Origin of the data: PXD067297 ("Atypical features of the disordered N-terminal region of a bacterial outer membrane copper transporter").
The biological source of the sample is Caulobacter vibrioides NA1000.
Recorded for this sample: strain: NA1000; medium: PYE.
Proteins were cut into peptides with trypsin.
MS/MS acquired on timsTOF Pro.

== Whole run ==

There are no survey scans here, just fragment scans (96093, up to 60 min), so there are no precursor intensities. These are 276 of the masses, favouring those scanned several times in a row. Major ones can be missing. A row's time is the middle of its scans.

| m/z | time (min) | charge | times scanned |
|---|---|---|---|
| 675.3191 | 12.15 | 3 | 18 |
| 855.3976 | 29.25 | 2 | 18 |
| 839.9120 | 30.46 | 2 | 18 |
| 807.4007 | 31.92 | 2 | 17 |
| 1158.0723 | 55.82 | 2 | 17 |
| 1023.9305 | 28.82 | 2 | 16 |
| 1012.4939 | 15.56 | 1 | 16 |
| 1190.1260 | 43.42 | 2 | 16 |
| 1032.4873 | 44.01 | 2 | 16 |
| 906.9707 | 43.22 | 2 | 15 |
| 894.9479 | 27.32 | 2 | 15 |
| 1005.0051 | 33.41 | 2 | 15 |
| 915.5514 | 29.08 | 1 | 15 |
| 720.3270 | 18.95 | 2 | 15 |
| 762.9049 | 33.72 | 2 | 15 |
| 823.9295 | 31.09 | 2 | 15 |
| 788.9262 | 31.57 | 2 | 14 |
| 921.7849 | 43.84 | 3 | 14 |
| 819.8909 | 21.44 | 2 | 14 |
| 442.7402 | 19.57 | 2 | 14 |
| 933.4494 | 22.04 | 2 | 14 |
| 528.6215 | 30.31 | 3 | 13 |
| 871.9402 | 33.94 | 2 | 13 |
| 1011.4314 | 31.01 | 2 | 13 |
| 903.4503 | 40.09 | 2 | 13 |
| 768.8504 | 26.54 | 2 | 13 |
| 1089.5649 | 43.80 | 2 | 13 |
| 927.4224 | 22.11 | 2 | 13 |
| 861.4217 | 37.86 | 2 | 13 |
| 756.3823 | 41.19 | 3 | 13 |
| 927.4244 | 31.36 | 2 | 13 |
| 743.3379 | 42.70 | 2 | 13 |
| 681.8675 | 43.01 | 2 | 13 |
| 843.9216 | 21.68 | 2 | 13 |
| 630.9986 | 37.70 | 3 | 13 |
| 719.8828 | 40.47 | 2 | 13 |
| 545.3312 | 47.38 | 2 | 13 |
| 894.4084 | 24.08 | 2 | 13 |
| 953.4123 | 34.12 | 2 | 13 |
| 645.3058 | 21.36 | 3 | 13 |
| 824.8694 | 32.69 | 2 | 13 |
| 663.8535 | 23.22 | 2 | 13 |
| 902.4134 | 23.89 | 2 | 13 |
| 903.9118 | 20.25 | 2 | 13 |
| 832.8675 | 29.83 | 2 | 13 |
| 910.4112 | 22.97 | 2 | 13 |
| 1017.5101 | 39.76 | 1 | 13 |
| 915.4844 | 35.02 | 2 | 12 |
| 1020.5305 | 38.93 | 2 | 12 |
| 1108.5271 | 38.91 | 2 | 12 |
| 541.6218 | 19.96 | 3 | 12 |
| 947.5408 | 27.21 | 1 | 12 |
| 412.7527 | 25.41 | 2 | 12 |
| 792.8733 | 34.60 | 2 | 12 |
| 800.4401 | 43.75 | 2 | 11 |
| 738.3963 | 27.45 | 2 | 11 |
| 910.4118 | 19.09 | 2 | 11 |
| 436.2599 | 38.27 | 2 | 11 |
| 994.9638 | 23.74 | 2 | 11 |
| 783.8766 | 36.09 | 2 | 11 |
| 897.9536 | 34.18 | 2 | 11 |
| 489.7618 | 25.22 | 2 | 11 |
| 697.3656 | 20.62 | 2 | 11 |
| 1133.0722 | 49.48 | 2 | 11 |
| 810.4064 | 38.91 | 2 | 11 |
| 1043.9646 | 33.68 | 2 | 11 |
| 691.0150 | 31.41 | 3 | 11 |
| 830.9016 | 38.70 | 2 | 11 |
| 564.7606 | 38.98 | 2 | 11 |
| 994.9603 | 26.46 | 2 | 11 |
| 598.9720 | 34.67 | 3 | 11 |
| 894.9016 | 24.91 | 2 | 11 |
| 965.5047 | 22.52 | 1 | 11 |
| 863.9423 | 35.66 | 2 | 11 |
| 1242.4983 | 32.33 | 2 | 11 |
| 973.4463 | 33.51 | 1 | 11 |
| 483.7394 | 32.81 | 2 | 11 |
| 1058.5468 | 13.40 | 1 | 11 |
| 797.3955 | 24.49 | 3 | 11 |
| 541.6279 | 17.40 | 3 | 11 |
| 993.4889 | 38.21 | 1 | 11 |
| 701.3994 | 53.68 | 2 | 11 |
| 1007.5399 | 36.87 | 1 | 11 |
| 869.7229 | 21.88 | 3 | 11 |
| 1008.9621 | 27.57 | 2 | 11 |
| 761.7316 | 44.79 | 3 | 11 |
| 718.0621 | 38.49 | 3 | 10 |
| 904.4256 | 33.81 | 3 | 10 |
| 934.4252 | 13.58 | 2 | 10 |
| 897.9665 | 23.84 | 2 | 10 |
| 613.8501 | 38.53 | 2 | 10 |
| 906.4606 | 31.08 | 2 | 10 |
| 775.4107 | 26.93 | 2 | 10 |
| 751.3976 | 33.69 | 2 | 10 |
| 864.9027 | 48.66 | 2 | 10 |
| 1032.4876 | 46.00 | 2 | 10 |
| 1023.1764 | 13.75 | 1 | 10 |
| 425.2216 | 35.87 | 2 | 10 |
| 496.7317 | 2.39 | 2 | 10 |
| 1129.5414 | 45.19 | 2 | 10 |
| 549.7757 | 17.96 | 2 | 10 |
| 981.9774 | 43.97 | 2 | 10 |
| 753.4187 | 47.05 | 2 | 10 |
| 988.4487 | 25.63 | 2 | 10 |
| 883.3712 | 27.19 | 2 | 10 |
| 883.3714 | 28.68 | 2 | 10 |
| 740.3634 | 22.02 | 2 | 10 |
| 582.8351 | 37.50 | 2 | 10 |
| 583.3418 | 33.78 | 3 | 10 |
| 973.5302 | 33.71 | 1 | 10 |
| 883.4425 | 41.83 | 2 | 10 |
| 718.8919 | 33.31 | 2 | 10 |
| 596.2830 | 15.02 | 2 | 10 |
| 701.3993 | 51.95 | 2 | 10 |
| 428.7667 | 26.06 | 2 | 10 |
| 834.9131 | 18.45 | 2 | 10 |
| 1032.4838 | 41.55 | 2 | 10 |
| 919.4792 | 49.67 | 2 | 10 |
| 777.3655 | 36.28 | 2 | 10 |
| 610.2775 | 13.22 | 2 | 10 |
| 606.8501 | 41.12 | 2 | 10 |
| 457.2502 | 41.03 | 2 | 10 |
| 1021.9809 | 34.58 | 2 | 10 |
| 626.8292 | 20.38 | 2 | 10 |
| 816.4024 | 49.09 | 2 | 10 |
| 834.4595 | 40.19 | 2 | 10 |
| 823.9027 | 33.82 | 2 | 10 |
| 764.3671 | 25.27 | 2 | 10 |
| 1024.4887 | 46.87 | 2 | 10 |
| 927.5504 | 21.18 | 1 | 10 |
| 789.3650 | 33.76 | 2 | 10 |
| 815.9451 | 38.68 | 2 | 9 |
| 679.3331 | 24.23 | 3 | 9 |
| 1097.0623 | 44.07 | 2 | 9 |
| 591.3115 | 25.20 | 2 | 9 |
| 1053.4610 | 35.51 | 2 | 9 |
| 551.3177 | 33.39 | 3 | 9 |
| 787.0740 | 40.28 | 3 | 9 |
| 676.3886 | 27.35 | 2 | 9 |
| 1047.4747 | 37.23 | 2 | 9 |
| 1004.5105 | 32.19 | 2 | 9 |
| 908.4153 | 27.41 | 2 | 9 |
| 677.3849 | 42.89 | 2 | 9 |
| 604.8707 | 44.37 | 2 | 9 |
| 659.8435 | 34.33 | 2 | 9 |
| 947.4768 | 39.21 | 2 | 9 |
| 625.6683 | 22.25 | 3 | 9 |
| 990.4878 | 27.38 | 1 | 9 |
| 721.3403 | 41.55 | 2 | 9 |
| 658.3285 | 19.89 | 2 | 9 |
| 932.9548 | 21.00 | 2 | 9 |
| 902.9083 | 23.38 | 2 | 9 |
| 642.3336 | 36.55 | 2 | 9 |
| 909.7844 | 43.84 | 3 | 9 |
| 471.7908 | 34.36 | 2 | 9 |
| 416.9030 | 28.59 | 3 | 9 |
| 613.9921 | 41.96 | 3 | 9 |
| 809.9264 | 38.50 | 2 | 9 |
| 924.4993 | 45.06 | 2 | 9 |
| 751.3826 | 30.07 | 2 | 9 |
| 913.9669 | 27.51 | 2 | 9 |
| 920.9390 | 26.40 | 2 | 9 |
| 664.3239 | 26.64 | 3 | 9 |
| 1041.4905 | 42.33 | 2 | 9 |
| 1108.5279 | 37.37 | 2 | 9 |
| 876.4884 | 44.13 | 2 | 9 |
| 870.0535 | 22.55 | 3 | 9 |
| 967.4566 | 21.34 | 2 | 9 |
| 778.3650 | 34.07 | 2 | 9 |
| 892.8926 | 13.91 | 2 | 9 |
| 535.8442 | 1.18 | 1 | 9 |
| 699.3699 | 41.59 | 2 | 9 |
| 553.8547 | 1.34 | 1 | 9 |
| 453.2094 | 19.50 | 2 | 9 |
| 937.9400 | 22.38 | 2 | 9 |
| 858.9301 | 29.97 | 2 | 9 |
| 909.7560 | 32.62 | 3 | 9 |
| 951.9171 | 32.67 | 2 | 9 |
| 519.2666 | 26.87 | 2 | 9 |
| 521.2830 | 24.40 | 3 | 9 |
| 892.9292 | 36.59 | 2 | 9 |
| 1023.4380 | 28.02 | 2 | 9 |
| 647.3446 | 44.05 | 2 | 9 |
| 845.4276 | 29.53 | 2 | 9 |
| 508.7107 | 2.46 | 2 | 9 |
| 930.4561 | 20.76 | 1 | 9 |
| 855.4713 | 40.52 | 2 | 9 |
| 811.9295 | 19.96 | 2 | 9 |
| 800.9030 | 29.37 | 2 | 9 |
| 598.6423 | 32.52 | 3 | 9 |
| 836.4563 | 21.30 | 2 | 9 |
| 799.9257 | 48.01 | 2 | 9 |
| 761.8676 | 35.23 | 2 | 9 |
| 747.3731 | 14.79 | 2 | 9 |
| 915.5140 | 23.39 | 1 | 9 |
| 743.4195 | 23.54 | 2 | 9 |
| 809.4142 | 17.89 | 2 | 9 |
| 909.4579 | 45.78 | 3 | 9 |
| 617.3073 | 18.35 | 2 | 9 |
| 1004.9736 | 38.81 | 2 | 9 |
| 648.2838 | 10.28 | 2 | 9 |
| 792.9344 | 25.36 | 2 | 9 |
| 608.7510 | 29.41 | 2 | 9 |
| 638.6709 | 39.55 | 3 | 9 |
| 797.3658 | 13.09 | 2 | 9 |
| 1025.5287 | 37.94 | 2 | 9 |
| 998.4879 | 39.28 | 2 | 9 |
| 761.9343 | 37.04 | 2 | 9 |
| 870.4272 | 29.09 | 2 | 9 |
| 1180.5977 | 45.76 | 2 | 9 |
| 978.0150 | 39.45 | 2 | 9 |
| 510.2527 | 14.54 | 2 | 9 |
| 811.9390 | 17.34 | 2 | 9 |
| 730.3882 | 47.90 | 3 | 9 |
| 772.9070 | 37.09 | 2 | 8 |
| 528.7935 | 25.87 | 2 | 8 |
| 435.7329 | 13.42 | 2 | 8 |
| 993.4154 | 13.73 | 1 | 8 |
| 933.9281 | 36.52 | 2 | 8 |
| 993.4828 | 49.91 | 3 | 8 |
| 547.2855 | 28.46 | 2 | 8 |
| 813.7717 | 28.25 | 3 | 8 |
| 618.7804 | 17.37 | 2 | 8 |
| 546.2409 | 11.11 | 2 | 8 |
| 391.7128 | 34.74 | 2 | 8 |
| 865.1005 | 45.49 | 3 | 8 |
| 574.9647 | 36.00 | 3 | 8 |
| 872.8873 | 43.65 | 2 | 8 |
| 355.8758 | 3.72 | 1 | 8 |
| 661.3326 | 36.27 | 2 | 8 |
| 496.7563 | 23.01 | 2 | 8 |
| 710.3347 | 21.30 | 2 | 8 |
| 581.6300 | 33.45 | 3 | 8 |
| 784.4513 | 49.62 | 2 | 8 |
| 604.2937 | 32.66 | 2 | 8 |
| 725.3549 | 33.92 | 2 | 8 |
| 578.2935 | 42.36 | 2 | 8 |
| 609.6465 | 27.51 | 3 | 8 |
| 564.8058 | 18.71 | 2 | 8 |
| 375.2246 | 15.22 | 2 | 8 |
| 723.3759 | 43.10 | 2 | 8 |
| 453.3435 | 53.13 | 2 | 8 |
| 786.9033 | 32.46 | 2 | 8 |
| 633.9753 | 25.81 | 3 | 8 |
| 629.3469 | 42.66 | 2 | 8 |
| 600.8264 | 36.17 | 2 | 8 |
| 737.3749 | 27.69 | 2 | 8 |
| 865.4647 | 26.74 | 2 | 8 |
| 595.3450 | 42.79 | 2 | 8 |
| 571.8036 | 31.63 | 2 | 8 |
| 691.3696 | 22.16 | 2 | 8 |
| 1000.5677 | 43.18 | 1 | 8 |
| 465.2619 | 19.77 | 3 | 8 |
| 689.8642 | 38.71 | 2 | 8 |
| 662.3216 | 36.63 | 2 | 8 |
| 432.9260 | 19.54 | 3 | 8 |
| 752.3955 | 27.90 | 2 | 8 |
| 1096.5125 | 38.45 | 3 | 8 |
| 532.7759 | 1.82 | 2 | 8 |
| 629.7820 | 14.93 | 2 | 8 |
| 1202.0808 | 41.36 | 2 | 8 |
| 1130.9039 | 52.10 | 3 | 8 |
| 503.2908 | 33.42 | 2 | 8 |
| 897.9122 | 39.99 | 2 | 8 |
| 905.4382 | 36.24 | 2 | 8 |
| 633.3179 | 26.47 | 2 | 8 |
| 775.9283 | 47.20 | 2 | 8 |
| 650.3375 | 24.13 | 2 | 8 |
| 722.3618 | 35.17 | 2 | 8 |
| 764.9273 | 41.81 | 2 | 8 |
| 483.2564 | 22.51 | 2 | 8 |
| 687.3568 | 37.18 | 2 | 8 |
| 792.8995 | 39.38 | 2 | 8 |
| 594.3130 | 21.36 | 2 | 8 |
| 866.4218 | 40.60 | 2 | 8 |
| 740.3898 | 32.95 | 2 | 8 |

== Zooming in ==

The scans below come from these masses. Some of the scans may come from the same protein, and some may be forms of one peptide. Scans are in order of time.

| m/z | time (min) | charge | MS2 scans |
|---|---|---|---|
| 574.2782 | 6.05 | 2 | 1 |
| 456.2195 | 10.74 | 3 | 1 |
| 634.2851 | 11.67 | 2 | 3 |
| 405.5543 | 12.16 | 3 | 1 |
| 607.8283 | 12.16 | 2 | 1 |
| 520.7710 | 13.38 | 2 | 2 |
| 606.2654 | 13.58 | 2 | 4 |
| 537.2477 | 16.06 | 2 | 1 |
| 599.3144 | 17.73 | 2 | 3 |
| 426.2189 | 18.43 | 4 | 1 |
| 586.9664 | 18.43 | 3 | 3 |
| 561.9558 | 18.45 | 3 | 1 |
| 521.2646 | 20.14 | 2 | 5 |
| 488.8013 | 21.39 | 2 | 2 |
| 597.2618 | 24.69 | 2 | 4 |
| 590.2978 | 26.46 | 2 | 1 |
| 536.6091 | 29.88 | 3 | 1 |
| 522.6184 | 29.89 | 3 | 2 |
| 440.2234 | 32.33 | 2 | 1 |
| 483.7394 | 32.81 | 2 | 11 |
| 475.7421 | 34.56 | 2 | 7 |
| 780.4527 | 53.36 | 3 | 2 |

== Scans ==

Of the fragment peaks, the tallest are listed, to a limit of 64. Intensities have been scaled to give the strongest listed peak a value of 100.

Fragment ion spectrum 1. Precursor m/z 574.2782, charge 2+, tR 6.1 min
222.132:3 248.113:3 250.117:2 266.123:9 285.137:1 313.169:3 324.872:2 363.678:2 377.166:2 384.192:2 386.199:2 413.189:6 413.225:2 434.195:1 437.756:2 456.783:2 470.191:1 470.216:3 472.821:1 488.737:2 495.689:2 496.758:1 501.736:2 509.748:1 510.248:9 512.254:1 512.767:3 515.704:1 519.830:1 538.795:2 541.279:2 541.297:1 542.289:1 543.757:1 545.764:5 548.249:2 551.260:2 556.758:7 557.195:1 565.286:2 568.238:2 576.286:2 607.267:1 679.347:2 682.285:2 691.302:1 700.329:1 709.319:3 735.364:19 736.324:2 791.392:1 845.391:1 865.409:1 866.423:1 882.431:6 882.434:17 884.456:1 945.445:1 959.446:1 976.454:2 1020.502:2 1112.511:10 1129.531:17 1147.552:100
Marked peaks: 413.23 -> y3, 541.28 -> y4, 735.36 -> y6, 882.43 -> y7, 510.25 -> y8^2, 545.76 -> y9^2, 266.12 -> b3, 413.19 -> b4, 470.22 -> b5, 607.27 -> b6, 865.41 -> y7-NH3, 501.74 -> y8-NH3^2, 248.11 -> b3-H2O, 1147.55 -> parent
Call: GAHFGHQTHR
Confidence: 0.99
Alternative assignments: n/a
From: Small ribosomal subunit protein uS2 (rpsB, B8GWS3)

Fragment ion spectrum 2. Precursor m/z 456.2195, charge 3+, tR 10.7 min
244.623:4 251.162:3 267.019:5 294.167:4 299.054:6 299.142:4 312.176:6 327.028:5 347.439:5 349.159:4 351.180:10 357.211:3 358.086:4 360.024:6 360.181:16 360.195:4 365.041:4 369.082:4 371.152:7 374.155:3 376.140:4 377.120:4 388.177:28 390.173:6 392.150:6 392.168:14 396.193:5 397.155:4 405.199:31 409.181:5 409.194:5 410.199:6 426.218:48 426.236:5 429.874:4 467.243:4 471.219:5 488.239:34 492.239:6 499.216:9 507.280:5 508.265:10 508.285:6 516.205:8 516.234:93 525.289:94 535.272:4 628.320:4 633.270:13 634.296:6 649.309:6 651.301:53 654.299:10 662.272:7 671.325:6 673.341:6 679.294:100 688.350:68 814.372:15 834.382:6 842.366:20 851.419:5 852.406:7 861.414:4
Marked peaks: 312.18 -> y2, 426.22 -> y3, 525.29 -> y4, 688.35 -> y5, 851.42 -> y6, 388.18 -> b3, 516.23 -> b4, 679.29 -> b5, 842.37 -> b6, 471.22 -> b7^2, 294.17 -> y2-H2O, 409.19 -> y3-NH3, 507.28 -> y4-H2O, 508.27 -> y4-NH3, 671.33 -> y5-NH3, 834.38 -> y6-NH3, 371.15 -> b3-NH3, 499.22 -> b4-NH3, 662.27 -> b5-NH3, 360.18 -> a3, 488.24 -> a4, 651.30 -> a5, 351.18 -> internal-VNH
Call: RC[+57.0215]AQYYVNHR
Confidence: 0.99
Alternative assignments: n/a
From: Small ribosomal subunit protein uS2 (rpsB, B8GWS3)

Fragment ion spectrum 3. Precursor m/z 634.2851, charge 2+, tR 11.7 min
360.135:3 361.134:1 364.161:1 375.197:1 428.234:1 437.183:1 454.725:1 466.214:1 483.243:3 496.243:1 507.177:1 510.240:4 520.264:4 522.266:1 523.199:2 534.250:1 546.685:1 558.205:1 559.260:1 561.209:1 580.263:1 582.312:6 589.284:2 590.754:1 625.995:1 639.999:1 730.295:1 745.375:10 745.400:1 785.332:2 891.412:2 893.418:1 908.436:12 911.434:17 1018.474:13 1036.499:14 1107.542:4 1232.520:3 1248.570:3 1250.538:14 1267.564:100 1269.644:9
Marked peaks: 483.24 -> y3, 582.31 -> y4, 745.38 -> y5, 908.44 -> y6, 454.73 -> y6^2, 1036.50 -> y7, 1107.54 -> y8, 360.14 -> b3, 523.20 -> b4, 785.33 -> b6, 466.21 -> y3-NH3, 891.41 -> y6-NH3, 510.24 -> y7-NH3^2, 1267.56 -> parent
Call: C[+57.0215]AQYYVNH[+57.0215]R
Confidence: 0.70
Alternative assignments: other, 0.30
From: Small ribosomal subunit protein uS2 (rpsB, B8GWS3), if the peptide is right

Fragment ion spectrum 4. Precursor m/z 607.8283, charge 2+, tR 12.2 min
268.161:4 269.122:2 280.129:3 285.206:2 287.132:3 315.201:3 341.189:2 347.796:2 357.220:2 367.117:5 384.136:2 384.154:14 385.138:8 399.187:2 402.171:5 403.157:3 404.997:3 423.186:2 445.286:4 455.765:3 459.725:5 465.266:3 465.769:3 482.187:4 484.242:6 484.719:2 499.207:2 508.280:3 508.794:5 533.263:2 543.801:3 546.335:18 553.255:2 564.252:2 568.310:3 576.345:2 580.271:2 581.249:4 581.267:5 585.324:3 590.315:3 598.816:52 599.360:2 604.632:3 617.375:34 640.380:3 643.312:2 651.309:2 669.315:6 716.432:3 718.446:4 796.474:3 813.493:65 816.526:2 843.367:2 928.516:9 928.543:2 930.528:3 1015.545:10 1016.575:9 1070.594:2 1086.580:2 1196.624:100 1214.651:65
Marked peaks: 445.29 -> y4, 546.34 -> y5, 617.38 -> y6, 716.43 -> y7, 813.49 -> y8, 928.52 -> y9, 1015.55 -> y10, 508.28 -> y10^2, 1086.58 -> y11, 543.80 -> y11^2, 287.13 -> b3, 499.21 -> b5, 669.32 -> b7, 357.22 -> y3-NH3, 599.36 -> y6-H2O, 796.47 -> y8-NH3, 455.77 -> y9-H2O^2, 269.12 -> b3-H2O, 384.15 -> b4-H2O, 385.14 -> b4-NH3, 482.19 -> b5-NH3, 580.27 -> b6-H2O, 581.25 -> b6-NH3, 651.31 -> b7-H2O, 598.82 -> parent-H2O^2, 399.19 -> internal-SDPV
Call: QASDPVATAAKR
Confidence: 0.99
Alternative assignments: n/a
From: Small ribosomal subunit protein uS2 (rpsB, B8GWS3)

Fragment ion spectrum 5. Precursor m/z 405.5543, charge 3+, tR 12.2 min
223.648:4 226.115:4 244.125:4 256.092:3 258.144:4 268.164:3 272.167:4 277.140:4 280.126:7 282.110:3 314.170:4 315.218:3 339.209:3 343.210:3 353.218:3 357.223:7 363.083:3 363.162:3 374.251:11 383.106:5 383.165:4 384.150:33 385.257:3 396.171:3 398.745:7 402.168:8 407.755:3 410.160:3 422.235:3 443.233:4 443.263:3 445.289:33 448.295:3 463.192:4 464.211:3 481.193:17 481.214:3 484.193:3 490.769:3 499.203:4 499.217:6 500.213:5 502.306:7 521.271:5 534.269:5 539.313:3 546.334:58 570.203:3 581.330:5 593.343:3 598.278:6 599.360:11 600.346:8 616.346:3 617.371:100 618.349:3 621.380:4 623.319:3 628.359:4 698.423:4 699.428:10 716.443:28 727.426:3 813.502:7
Same neutral mass as scan 4, at another charge and at about the same time. Recurring here: that scan's b5, y4, y5, y6, y7 and y8.
Marked peaks: 374.25 -> y3, 445.29 -> y4, 546.33 -> y5, 617.37 -> y6, 716.44 -> y7, 813.50 -> y8, 402.17 -> b4, 499.22 -> b5, 598.28 -> b6, 357.22 -> y3-NH3, 599.36 -> y6-H2O, 600.35 -> y6-NH3, 698.42 -> y7-H2O, 699.43 -> y7-NH3, 398.75 -> y8-NH3^2, 384.15 -> b4-H2O, 268.16 -> internal-PVA
Call: QASDPVATAAKR
Confidence: 0.99
Alternative assignments: n/a
From: Small ribosomal subunit protein uS2 (rpsB, B8GWS3)

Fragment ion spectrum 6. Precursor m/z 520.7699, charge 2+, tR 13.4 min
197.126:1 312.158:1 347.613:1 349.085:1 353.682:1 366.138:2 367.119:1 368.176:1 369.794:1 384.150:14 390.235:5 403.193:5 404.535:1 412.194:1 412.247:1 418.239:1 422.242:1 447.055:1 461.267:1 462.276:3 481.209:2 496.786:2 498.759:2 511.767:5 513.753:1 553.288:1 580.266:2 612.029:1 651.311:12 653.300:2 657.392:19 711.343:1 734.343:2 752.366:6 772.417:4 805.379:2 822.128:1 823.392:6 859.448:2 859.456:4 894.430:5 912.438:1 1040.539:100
Marked peaks: 390.24 -> y4, 461.27 -> y5, 657.39 -> y7, 772.42 -> y8, 384.15 -> b4, 481.21 -> b5, 580.27 -> b6, 651.31 -> b7, 752.37 -> b8, 823.39 -> b9, 894.43 -> b10, 366.14 -> b4-H2O, 367.12 -> b4-NH3, 734.34 -> b8-H2O, 805.38 -> b9-H2O, 511.77 -> parent-H2O^2, 1040.54 -> parent
Call: QAS[-18.0106]DPVATAAK
Confidence: 0.45
Alternative assignments: other, 0.55
From: Small ribosomal subunit protein uS2 (rpsB, B8GWS3), if the peptide is right

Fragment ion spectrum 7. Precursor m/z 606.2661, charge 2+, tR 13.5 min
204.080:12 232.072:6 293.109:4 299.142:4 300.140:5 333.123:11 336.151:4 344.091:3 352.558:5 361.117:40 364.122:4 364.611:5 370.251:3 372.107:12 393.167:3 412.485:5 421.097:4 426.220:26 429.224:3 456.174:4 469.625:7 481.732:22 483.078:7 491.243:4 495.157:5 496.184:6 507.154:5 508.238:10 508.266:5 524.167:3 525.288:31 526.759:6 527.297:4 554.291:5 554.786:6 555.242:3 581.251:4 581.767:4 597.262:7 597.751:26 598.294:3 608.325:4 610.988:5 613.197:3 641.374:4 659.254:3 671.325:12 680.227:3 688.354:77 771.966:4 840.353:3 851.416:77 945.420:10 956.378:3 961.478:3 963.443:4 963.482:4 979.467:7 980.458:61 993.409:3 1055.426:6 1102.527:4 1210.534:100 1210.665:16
Compared with scan 2, this peptide measures about 155.12 Da lighter. Recurring here: that scan's y3, y4, y5 and y6. Moved by the same mass: scan 2's b4 to 361.12 (b3 here).
Marked peaks: 426.22 -> y3, 525.29 -> y4, 688.35 -> y5, 851.42 -> y6, 980.46 -> y7, 232.07 -> b2, 361.12 -> b3, 508.27 -> y4-NH3, 671.33 -> y5-NH3, 344.09 -> b3-NH3, 507.15 -> b4-NH3, 204.08 -> a2, 333.12 -> a3, 597.26 -> parent-H2O^2, 597.75 -> parent-NH3^2, 456.17 -> internal-Q[+0.9840]YY, 555.24 -> internal-Q[+0.9840]YYV
Call: C[+57.0215]AQ[+0.9840]YYVNHR
Confidence: 0.99
Alternative assignments: n/a
From: Small ribosomal subunit protein uS2 (rpsB, B8GWS3)

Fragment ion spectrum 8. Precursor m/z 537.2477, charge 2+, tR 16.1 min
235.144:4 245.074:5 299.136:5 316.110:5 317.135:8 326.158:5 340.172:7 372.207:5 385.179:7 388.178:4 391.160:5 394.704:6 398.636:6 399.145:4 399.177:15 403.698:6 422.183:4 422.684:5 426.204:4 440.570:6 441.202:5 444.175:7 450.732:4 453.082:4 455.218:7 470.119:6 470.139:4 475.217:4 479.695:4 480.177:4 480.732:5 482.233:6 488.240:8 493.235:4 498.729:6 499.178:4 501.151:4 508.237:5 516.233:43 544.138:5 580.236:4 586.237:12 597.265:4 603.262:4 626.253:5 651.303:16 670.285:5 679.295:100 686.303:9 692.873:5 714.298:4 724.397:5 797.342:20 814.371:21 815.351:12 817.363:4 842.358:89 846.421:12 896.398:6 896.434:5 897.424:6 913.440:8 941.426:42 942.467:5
Compared with scan 2, the neutral mass is about 293.16 Da lighter. Shared peaks include that scan's b3, b4, b5 and b6.
Marked peaks: 317.14 -> b2, 388.18 -> b3, 516.23 -> b4, 679.30 -> b5, 842.36 -> b6, 941.43 -> b7, 488.24 -> a4, 651.30 -> a5
Call: RC[+57.0215]AQYYVN
Confidence: 0.95
Alternative assignments: n/a
From: Small ribosomal subunit protein uS2 (rpsB, B8GWS3)

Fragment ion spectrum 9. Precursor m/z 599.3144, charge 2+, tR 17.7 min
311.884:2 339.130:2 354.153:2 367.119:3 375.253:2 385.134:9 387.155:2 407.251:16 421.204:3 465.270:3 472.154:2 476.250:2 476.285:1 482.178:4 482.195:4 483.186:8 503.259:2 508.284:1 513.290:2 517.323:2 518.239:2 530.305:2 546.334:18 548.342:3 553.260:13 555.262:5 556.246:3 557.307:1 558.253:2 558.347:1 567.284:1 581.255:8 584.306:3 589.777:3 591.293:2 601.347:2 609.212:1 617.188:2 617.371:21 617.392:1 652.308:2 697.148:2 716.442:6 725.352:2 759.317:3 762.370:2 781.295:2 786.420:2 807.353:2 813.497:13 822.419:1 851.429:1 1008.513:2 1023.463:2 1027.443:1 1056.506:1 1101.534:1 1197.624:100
Against scan 5, the neutral mass is about 17.03 Da lighter. Shared peaks include scan 5's y5, y6, y7 and y8. Moved by the same mass: scan 5's b4 to 385.13, b5 to 482.20, b6 to 581.26.
Marked peaks: 546.33 -> y5, 617.37 -> y6, 716.44 -> y7, 813.50 -> y8, 407.25 -> y8^2, 508.28 -> y10^2, 385.13 -> b4, 482.20 -> b5, 581.26 -> b6, 367.12 -> b4-H2O, 807.35 -> b9-NH3, 503.26 -> b11-H2O^2, 553.26 -> a6, 1197.62 -> parent
Call: [-17.0265]-QASDPVATAAKR
Confidence: 0.90
Alternative assignments: n/a
From: Small ribosomal subunit protein uS2 (rpsB, B8GWS3)

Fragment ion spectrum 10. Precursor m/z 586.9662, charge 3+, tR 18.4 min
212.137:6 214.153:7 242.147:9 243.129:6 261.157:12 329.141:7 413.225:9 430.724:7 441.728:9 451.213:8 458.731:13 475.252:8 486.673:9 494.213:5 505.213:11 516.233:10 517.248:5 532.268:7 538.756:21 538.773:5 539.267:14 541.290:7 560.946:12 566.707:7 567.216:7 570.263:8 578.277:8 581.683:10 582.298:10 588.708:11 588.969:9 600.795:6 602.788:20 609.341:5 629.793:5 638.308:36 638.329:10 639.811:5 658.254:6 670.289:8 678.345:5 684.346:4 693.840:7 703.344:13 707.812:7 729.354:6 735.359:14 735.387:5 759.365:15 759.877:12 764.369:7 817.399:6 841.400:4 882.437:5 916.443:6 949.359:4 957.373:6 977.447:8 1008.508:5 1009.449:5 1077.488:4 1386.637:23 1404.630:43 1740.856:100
Relative to scan 1, the neutral mass is about 611.33 Da heavier. Shared peaks include that scan's y3, y4, y6 and y7.
Marked peaks: 413.23 -> y3, 541.29 -> y4, 678.35 -> y5, 735.36 -> y6, 882.44 -> y7, 441.73 -> y7^2, 538.76 -> y8^2, 602.79 -> y10^2, 638.31 -> y11^2, 1404.63 -> y12, 759.37 -> y13^2, 242.15 -> b2, 629.79 -> y11-NH3^2, 1386.64 -> y12-H2O, 430.72 -> b8-NH3^2, 532.27 -> b10-H2O^2, 600.80 -> b11-H2O^2, 214.15 -> a2
Call: QLLEAGAH[+57.0215]FGHQTHR
Confidence: 0.90
Alternative assignments: n/a
From: Small ribosomal subunit protein uS2 (rpsB, B8GWS3)

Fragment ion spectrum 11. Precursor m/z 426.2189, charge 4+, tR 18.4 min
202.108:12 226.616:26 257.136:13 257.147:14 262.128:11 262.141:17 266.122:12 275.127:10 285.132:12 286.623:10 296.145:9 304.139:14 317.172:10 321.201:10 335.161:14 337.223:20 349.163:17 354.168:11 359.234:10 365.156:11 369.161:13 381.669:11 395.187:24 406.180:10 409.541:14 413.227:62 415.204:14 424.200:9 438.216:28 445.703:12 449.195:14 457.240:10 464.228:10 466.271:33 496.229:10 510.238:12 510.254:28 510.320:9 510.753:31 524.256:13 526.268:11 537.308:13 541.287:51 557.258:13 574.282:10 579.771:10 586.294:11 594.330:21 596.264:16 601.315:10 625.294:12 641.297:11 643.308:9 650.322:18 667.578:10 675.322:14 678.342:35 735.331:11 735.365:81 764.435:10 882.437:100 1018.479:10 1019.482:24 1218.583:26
Against scan 10, the neutral mass is about 57.03 Da lighter. Recurring here: that scan's y3, y4, y5, y6 and y7. Moved by the same mass, divided by the ion's charge: that scan's y10^2 to 574.28.
Marked peaks: 413.23 -> y3, 541.29 -> y4, 678.34 -> y5, 735.37 -> y6, 882.44 -> y7, 1019.48 -> y8, 510.25 -> y8^2, 574.28 -> y10^2, 1218.58 -> y11, 464.23 -> b13^3, 524.26 -> y4-NH3, 262.14 -> y4-H2O^2, 337.22 -> b3-H2O, 466.27 -> b4-H2O, 537.31 -> b5-H2O, 594.33 -> b6-H2O, 510.75 -> y8^2 iso1
Call: QLLEAGAHFGHQTHR
Confidence: 0.99
Alternative assignments: n/a
From: Small ribosomal subunit protein uS2 (rpsB, B8GWS3)

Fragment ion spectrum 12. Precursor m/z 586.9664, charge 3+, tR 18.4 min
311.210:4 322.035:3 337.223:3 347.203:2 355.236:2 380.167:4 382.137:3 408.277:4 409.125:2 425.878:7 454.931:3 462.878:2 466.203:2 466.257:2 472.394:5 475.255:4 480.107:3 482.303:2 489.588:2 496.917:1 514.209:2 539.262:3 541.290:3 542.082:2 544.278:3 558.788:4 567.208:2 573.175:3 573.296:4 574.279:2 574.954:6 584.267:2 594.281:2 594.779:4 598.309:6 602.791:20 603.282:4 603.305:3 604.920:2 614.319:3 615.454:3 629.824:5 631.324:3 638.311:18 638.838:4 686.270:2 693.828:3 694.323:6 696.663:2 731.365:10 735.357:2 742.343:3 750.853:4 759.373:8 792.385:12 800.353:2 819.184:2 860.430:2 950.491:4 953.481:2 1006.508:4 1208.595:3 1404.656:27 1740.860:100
Marked peaks: 598.31 -> y4, 735.36 -> y5, 792.39 -> y6, 574.28 -> y9^2, 602.79 -> y10^2, 638.31 -> y11^2, 1404.66 -> y12, 759.37 -> y13^2, 544.28 -> y14^3, 355.24 -> b3, 594.28 -> y10-NH3^2, 693.83 -> y12-H2O^2, 694.32 -> y12-NH3^2, 750.85 -> y13-NH3^2, 337.22 -> b3-H2O, 475.26 -> b9-H2O^2, 1006.51 -> b10-H2O
Call: QLLEAGAHFGHQTH[+57.0215]R
Confidence: 0.45
Alternative assignments: QLLEAGAHFGH[+57.0215]QTHR, 0.25; other, 0.30
From: Small ribosomal subunit protein uS2 (rpsB, B8GWS3), if the peptide is right

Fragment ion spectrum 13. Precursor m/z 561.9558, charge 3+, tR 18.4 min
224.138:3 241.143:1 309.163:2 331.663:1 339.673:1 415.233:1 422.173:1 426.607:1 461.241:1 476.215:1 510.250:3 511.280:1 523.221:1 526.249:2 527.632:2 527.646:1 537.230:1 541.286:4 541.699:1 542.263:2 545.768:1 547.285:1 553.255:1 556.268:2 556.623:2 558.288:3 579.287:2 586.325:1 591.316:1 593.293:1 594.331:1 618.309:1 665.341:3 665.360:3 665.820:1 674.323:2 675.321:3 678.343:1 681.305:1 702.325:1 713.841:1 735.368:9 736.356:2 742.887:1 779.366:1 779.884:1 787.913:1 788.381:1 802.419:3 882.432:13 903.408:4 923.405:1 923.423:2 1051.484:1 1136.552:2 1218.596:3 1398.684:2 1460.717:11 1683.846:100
Marked peaks: nothing assigned
Call: unidentified

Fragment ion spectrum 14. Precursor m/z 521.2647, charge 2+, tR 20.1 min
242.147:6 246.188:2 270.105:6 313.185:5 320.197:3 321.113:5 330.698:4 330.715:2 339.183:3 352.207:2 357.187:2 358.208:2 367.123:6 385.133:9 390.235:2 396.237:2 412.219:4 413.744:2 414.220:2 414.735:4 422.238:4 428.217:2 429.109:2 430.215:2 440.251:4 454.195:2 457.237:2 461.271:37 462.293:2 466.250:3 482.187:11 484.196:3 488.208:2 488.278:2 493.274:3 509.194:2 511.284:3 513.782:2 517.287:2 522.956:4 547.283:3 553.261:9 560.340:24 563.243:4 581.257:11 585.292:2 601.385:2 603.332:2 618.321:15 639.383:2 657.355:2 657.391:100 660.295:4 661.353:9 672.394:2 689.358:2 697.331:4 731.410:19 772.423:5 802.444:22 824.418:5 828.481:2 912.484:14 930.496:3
Against scan 9, this peptide measures about 156.10 Da lighter. Recurring here: that scan's b4, b5 and b6. Moved by the same mass: that scan's y5 to 390.24 (y4 here), y6 to 461.27 (y5 here), y7 to 560.34 (y6 here), y8 to 657.39 (y7 here).
Marked peaks: 390.24 -> y4, 461.27 -> y5, 560.34 -> y6, 657.39 -> y7, 772.42 -> y8, 930.50 -> y10, 270.11 -> b3, 385.13 -> b4, 482.19 -> b5, 581.26 -> b6, 639.38 -> y7-H2O, 320.20 -> y7-H2O^2, 912.48 -> y10-H2O, 457.24 -> y10-NH3^2, 367.12 -> b4-H2O, 563.24 -> b6-H2O, 454.20 -> a5, 553.26 -> a6, 440.25 -> internal-PVATA, 511.28 -> internal-PVATAA
Call: [-17.0265]-QASDPVATAAK
Confidence: 0.99
Alternative assignments: n/a
From: Small ribosomal subunit protein uS2 (rpsB, B8GWS3)

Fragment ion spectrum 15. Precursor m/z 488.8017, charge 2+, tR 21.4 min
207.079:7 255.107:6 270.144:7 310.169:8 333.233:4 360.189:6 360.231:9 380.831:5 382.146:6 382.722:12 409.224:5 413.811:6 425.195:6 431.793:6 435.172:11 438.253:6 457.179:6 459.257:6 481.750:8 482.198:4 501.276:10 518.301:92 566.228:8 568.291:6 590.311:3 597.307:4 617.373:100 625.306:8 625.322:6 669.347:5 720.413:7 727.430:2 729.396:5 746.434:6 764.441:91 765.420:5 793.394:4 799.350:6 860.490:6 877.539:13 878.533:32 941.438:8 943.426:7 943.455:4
Marked peaks: 518.30 -> y4, 764.44 -> y6, 382.72 -> y6^2, 877.54 -> y7, 360.23 -> b3, 617.37 -> b6, 501.28 -> y4-NH3, 746.43 -> y6-H2O, 860.49 -> y7-NH3
Call: VLFVGTK[+57.0215]R
Confidence: 0.70
Alternative assignments: other, 0.30
From: Small ribosomal subunit protein uS2 (rpsB, B8GWS3), if the peptide is right

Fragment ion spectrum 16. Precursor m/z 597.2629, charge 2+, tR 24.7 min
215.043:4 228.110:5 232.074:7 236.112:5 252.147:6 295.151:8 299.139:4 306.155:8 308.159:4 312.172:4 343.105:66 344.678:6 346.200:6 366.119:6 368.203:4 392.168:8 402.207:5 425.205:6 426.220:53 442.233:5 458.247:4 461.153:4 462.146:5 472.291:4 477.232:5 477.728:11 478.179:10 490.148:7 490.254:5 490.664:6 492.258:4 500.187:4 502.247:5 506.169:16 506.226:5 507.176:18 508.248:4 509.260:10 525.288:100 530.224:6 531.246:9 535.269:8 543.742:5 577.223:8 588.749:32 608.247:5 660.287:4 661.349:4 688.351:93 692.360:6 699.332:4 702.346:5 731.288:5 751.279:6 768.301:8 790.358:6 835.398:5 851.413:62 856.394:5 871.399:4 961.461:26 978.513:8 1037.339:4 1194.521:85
Compared with scan 7, this peptide measures about 18.01 Da lighter. The peaks in common include scan 7's y3, y4, y5 and y6. Moved by the same mass: that scan's b3 to 343.11.
Marked peaks: 426.22 -> y3, 525.29 -> y4, 688.35 -> y5, 344.68 -> y5^2, 851.41 -> y6, 343.11 -> b3, 506.17 -> b4, 768.30 -> b6, 295.15 -> y2-NH3, 751.28 -> b6-NH3, 588.75 -> parent-NH3^2
Call: C[+39.9949]AQYYVNHR
Confidence: 0.75
Alternative assignments: other, 0.25
From: Small ribosomal subunit protein uS2 (rpsB, B8GWS3), if the peptide is right

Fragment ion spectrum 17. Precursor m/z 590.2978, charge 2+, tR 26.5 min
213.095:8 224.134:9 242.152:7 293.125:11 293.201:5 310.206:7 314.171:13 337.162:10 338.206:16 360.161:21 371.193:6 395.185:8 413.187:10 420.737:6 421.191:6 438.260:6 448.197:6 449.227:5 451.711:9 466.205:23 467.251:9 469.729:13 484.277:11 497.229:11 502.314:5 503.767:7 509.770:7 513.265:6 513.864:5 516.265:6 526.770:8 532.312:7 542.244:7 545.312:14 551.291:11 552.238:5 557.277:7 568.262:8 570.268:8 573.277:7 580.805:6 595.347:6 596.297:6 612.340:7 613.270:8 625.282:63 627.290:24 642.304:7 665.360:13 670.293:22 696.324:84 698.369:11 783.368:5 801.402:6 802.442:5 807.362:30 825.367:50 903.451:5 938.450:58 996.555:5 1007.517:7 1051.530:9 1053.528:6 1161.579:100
Compared with scan 11, this peptide measures about 522.27 Da lighter. Shifted by that mass: scan 11's y6 to 213.10 (y2 here), y7 to 360.16 (y3 here), y8 to 497.23 (y4 here), y11 to 696.32 (y7 here).
Marked peaks: 213.10 -> y2, 360.16 -> y3, 497.23 -> y4, 568.26 -> y5, 625.28 -> y6, 696.32 -> y7, 825.37 -> y8, 413.19 -> y8^2, 938.45 -> y9, 469.73 -> y9^2, 1051.53 -> y10, 242.15 -> b2, 484.28 -> b4, 612.34 -> b6, 807.36 -> y8-H2O, 338.21 -> b3-NH3, 467.25 -> b4-NH3, 665.36 -> b7-H2O, 503.77 -> b10-H2O^2, 314.17 -> internal-LEA, 337.16 -> internal-AGAH, 371.19 -> internal-LEAG
Call: QLLEAGAHFGH
Confidence: 0.99
Alternative assignments: n/a
From: Small ribosomal subunit protein uS2 (rpsB, B8GWS3)

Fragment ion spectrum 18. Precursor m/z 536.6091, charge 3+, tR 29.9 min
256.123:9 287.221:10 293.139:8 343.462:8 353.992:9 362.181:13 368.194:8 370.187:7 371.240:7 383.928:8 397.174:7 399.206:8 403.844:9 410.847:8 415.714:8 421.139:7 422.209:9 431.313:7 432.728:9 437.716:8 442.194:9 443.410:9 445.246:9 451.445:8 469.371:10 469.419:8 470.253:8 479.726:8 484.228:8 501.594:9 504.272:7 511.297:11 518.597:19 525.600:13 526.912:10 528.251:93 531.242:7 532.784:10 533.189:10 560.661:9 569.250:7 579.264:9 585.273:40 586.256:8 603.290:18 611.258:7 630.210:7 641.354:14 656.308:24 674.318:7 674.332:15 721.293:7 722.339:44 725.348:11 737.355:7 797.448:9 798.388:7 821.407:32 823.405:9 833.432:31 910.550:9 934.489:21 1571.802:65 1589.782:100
Marked peaks: nothing assigned
Call: unidentified

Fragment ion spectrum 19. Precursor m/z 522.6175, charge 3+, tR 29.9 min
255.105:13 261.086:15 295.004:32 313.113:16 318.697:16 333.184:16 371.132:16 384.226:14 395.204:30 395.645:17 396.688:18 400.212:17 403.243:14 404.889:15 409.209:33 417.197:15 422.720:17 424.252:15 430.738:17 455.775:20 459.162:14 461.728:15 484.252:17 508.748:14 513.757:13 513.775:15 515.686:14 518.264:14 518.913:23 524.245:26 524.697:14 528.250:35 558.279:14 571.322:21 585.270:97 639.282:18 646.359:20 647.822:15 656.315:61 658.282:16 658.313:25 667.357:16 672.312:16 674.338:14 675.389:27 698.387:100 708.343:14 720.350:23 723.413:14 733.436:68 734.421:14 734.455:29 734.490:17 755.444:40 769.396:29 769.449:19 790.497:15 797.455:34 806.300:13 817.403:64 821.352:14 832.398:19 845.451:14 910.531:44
Marked peaks: 528.25 -> y5, 585.27 -> y6, 656.32 -> y7, 769.40 -> y8, 698.39 -> b6, 797.46 -> b7, 910.53 -> b8, 455.78 -> b8^2, 639.28 -> y7-NH3
Call: LRELEGVLAGE[-18.0106]GQGR
Confidence: 0.35
Alternative assignments: other, 0.65
From: Small ribosomal subunit protein uS2 (rpsB, B8GWS3), if the peptide is right

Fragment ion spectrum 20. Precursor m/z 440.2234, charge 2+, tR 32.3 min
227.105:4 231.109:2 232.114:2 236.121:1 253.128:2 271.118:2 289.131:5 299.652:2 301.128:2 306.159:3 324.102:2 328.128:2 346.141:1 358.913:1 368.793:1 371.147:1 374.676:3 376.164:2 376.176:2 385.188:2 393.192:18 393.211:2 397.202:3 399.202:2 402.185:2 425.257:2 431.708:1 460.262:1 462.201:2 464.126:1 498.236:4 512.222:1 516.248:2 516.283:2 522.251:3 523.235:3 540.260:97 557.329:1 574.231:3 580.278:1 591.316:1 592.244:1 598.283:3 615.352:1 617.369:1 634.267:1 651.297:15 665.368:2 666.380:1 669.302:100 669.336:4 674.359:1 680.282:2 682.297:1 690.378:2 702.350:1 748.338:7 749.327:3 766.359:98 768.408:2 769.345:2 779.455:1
Marked peaks: 306.16 -> y2, 393.19 -> y3, 540.26 -> y4, 669.30 -> y5, 766.36 -> y6, 289.13 -> y2-NH3, 376.16 -> y3-NH3, 522.25 -> y4-H2O, 523.24 -> y4-NH3, 651.30 -> y5-H2O, 748.34 -> y6-H2O, 749.33 -> y6-NH3, 374.68 -> y6-H2O^2, 431.71 -> parent-NH3^2, 227.11 -> internal-PE, 592.24 -> internal-PEFSM
Call: LPEFSMR
Confidence: 0.99
Alternative assignments: n/a
From: Small ribosomal subunit protein uS2 (rpsB, B8GWS3)

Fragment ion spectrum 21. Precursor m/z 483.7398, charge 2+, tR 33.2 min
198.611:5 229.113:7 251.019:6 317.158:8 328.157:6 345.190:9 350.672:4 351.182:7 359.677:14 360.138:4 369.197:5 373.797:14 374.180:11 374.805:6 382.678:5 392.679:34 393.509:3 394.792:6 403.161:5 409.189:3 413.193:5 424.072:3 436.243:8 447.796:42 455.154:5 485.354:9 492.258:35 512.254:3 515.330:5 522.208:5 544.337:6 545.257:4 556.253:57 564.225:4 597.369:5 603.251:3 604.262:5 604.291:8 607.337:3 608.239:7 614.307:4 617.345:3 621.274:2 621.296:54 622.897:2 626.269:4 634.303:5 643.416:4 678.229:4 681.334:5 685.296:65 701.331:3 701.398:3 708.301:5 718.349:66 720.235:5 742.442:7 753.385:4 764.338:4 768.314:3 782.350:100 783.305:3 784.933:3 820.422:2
Marked peaks: 409.19 -> y3, 556.25 -> y4, 685.30 -> y5, 782.35 -> y6, 345.19 -> y3-CH4SO, 492.26 -> y4-CH4SO, 621.30 -> y5-CH4SO, 718.35 -> y6-CH4SO, 764.34 -> y6-H2O, 382.68 -> y6-H2O^2, 608.24 -> internal-PEFSM[+15.9949]
Call: ALPEFSM[+15.9949]R
Confidence: 0.98
Alternative assignments: n/a
From: Small ribosomal subunit protein uS2 (rpsB, B8GWS3)

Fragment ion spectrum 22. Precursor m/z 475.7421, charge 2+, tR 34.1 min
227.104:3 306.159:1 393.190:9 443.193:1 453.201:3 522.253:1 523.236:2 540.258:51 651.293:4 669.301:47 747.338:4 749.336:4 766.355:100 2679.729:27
Against scan 21, the neutral mass is about 16.00 Da lighter. Moved by the same mass: scan 21's y3 to 393.19, y4 to 540.26, y5 to 669.30, y6 to 766.36.
Marked peaks: 306.16 -> y2, 393.19 -> y3, 540.26 -> y4, 669.30 -> y5, 766.36 -> y6, 522.25 -> y4-H2O, 523.24 -> y4-NH3, 651.29 -> y5-H2O, 227.10 -> internal-PE
Call: ALPEFSMR
Confidence: 0.99
Alternative assignments: n/a
From: Small ribosomal subunit protein uS2 (rpsB, B8GWS3)

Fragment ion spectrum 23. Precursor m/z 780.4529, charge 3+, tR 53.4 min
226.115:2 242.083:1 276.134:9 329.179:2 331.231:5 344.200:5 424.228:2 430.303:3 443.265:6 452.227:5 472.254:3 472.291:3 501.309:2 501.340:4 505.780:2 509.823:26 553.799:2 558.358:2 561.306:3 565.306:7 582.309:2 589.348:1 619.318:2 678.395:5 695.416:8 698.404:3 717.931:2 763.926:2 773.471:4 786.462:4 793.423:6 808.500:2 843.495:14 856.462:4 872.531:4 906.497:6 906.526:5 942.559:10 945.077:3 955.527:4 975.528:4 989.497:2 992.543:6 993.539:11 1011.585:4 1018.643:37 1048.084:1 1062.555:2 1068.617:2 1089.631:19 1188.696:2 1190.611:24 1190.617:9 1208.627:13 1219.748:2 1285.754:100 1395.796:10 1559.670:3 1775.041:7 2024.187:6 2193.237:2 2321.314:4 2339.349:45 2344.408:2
Marked peaks: 430.30 -> y4, 558.36 -> y5, 695.42 -> y6, 808.50 -> y7, 1018.64 -> y9, 509.82 -> y9^2, 1775.04 -> y16, 452.23 -> b4, 565.31 -> b5, 678.40 -> b6, 793.42 -> b7, 906.50 -> b8, 993.54 -> b9, 561.31 -> b10^2, 1208.63 -> b11, 955.53 -> b17^2, 2193.24 -> b20, 501.31 -> y9-NH3^2, 975.53 -> b9-H2O, 1190.62 -> b11-H2O, 424.23 -> a4, 2339.35 -> parent, 589.35 -> internal-PLLHQ
Call: SNIHIIDLSQSIPLLHQALVK
Confidence: 0.99
Alternative assignments: n/a
From: Small ribosomal subunit protein uS2 (rpsB, B8GWS3)
Further peaks fit a co-eluting peptide: FQPVFVGDVAAVIAK/2 at m/z 780.94, with 276.13 -> b2, 331.23 -> y3, 472.25 -> b4, 501.34 -> y5, 843.50 -> y9, 942.56 -> y10, 1089.63 -> y11, 1188.70 -> y12, 1285.75 -> y13

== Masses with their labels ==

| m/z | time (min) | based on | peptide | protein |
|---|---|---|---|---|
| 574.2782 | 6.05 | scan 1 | GAHFGHQTHR | rpsB |
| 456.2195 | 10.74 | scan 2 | RC[+57.0215]AQYYVNHR | rpsB |
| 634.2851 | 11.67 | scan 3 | C[+57.0215]AQYYVNH[+57.0215]R (uncertain) | rpsB, if the peptide is right |
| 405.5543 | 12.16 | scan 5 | QASDPVATAAKR | rpsB |
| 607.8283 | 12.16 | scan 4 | QASDPVATAAKR | rpsB |
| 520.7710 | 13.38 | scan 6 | QAS[-18.0106]DPVATAAK (only a guess) | rpsB, if the peptide is right |
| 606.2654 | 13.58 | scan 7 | C[+57.0215]AQ[+0.9840]YYVNHR | rpsB |
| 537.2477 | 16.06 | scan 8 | RC[+57.0215]AQYYVN | rpsB |
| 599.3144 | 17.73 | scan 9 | [-17.0265]-QASDPVATAAKR | rpsB |
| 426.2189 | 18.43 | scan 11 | QLLEAGAHFGHQTHR | rpsB |
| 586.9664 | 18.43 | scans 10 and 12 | QLLEAGAH[+57.0215]FGHQTHR | rpsB |
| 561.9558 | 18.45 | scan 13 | unknown | - |
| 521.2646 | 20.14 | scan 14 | [-17.0265]-QASDPVATAAK | rpsB |
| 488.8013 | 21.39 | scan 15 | VLFVGTK[+57.0215]R (uncertain) | rpsB, if the peptide is right |
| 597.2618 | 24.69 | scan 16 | C[+39.9949]AQYYVNHR (uncertain) | rpsB, if the peptide is right |
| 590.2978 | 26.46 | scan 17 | QLLEAGAHFGH | rpsB |
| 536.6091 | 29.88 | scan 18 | unknown | - |
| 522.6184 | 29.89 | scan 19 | LRELEGVLAGE[-18.0106]GQGR (only a guess) | rpsB, if the peptide is right |
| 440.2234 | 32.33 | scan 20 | LPEFSMR | rpsB |
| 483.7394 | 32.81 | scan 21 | ALPEFSM[+15.9949]R | rpsB |
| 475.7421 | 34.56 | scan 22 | ALPEFSMR | rpsB |
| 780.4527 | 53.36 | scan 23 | SNIHIIDLSQSIPLLHQALVK | rpsB |

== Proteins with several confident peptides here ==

- Scans 1, 2, 4, 5, 7, 8, 9, 10, 11, 14, 17, 20, 21, 22 and 23: 11 peptides of Small ribosomal subunit protein uS2 (rpsB, B8GWS3). These scans cover residues 2-24, 38-58 and 77-97 of its 268 residues. Scans 3, 6, 12, 15, 16 and 19 may belong here too.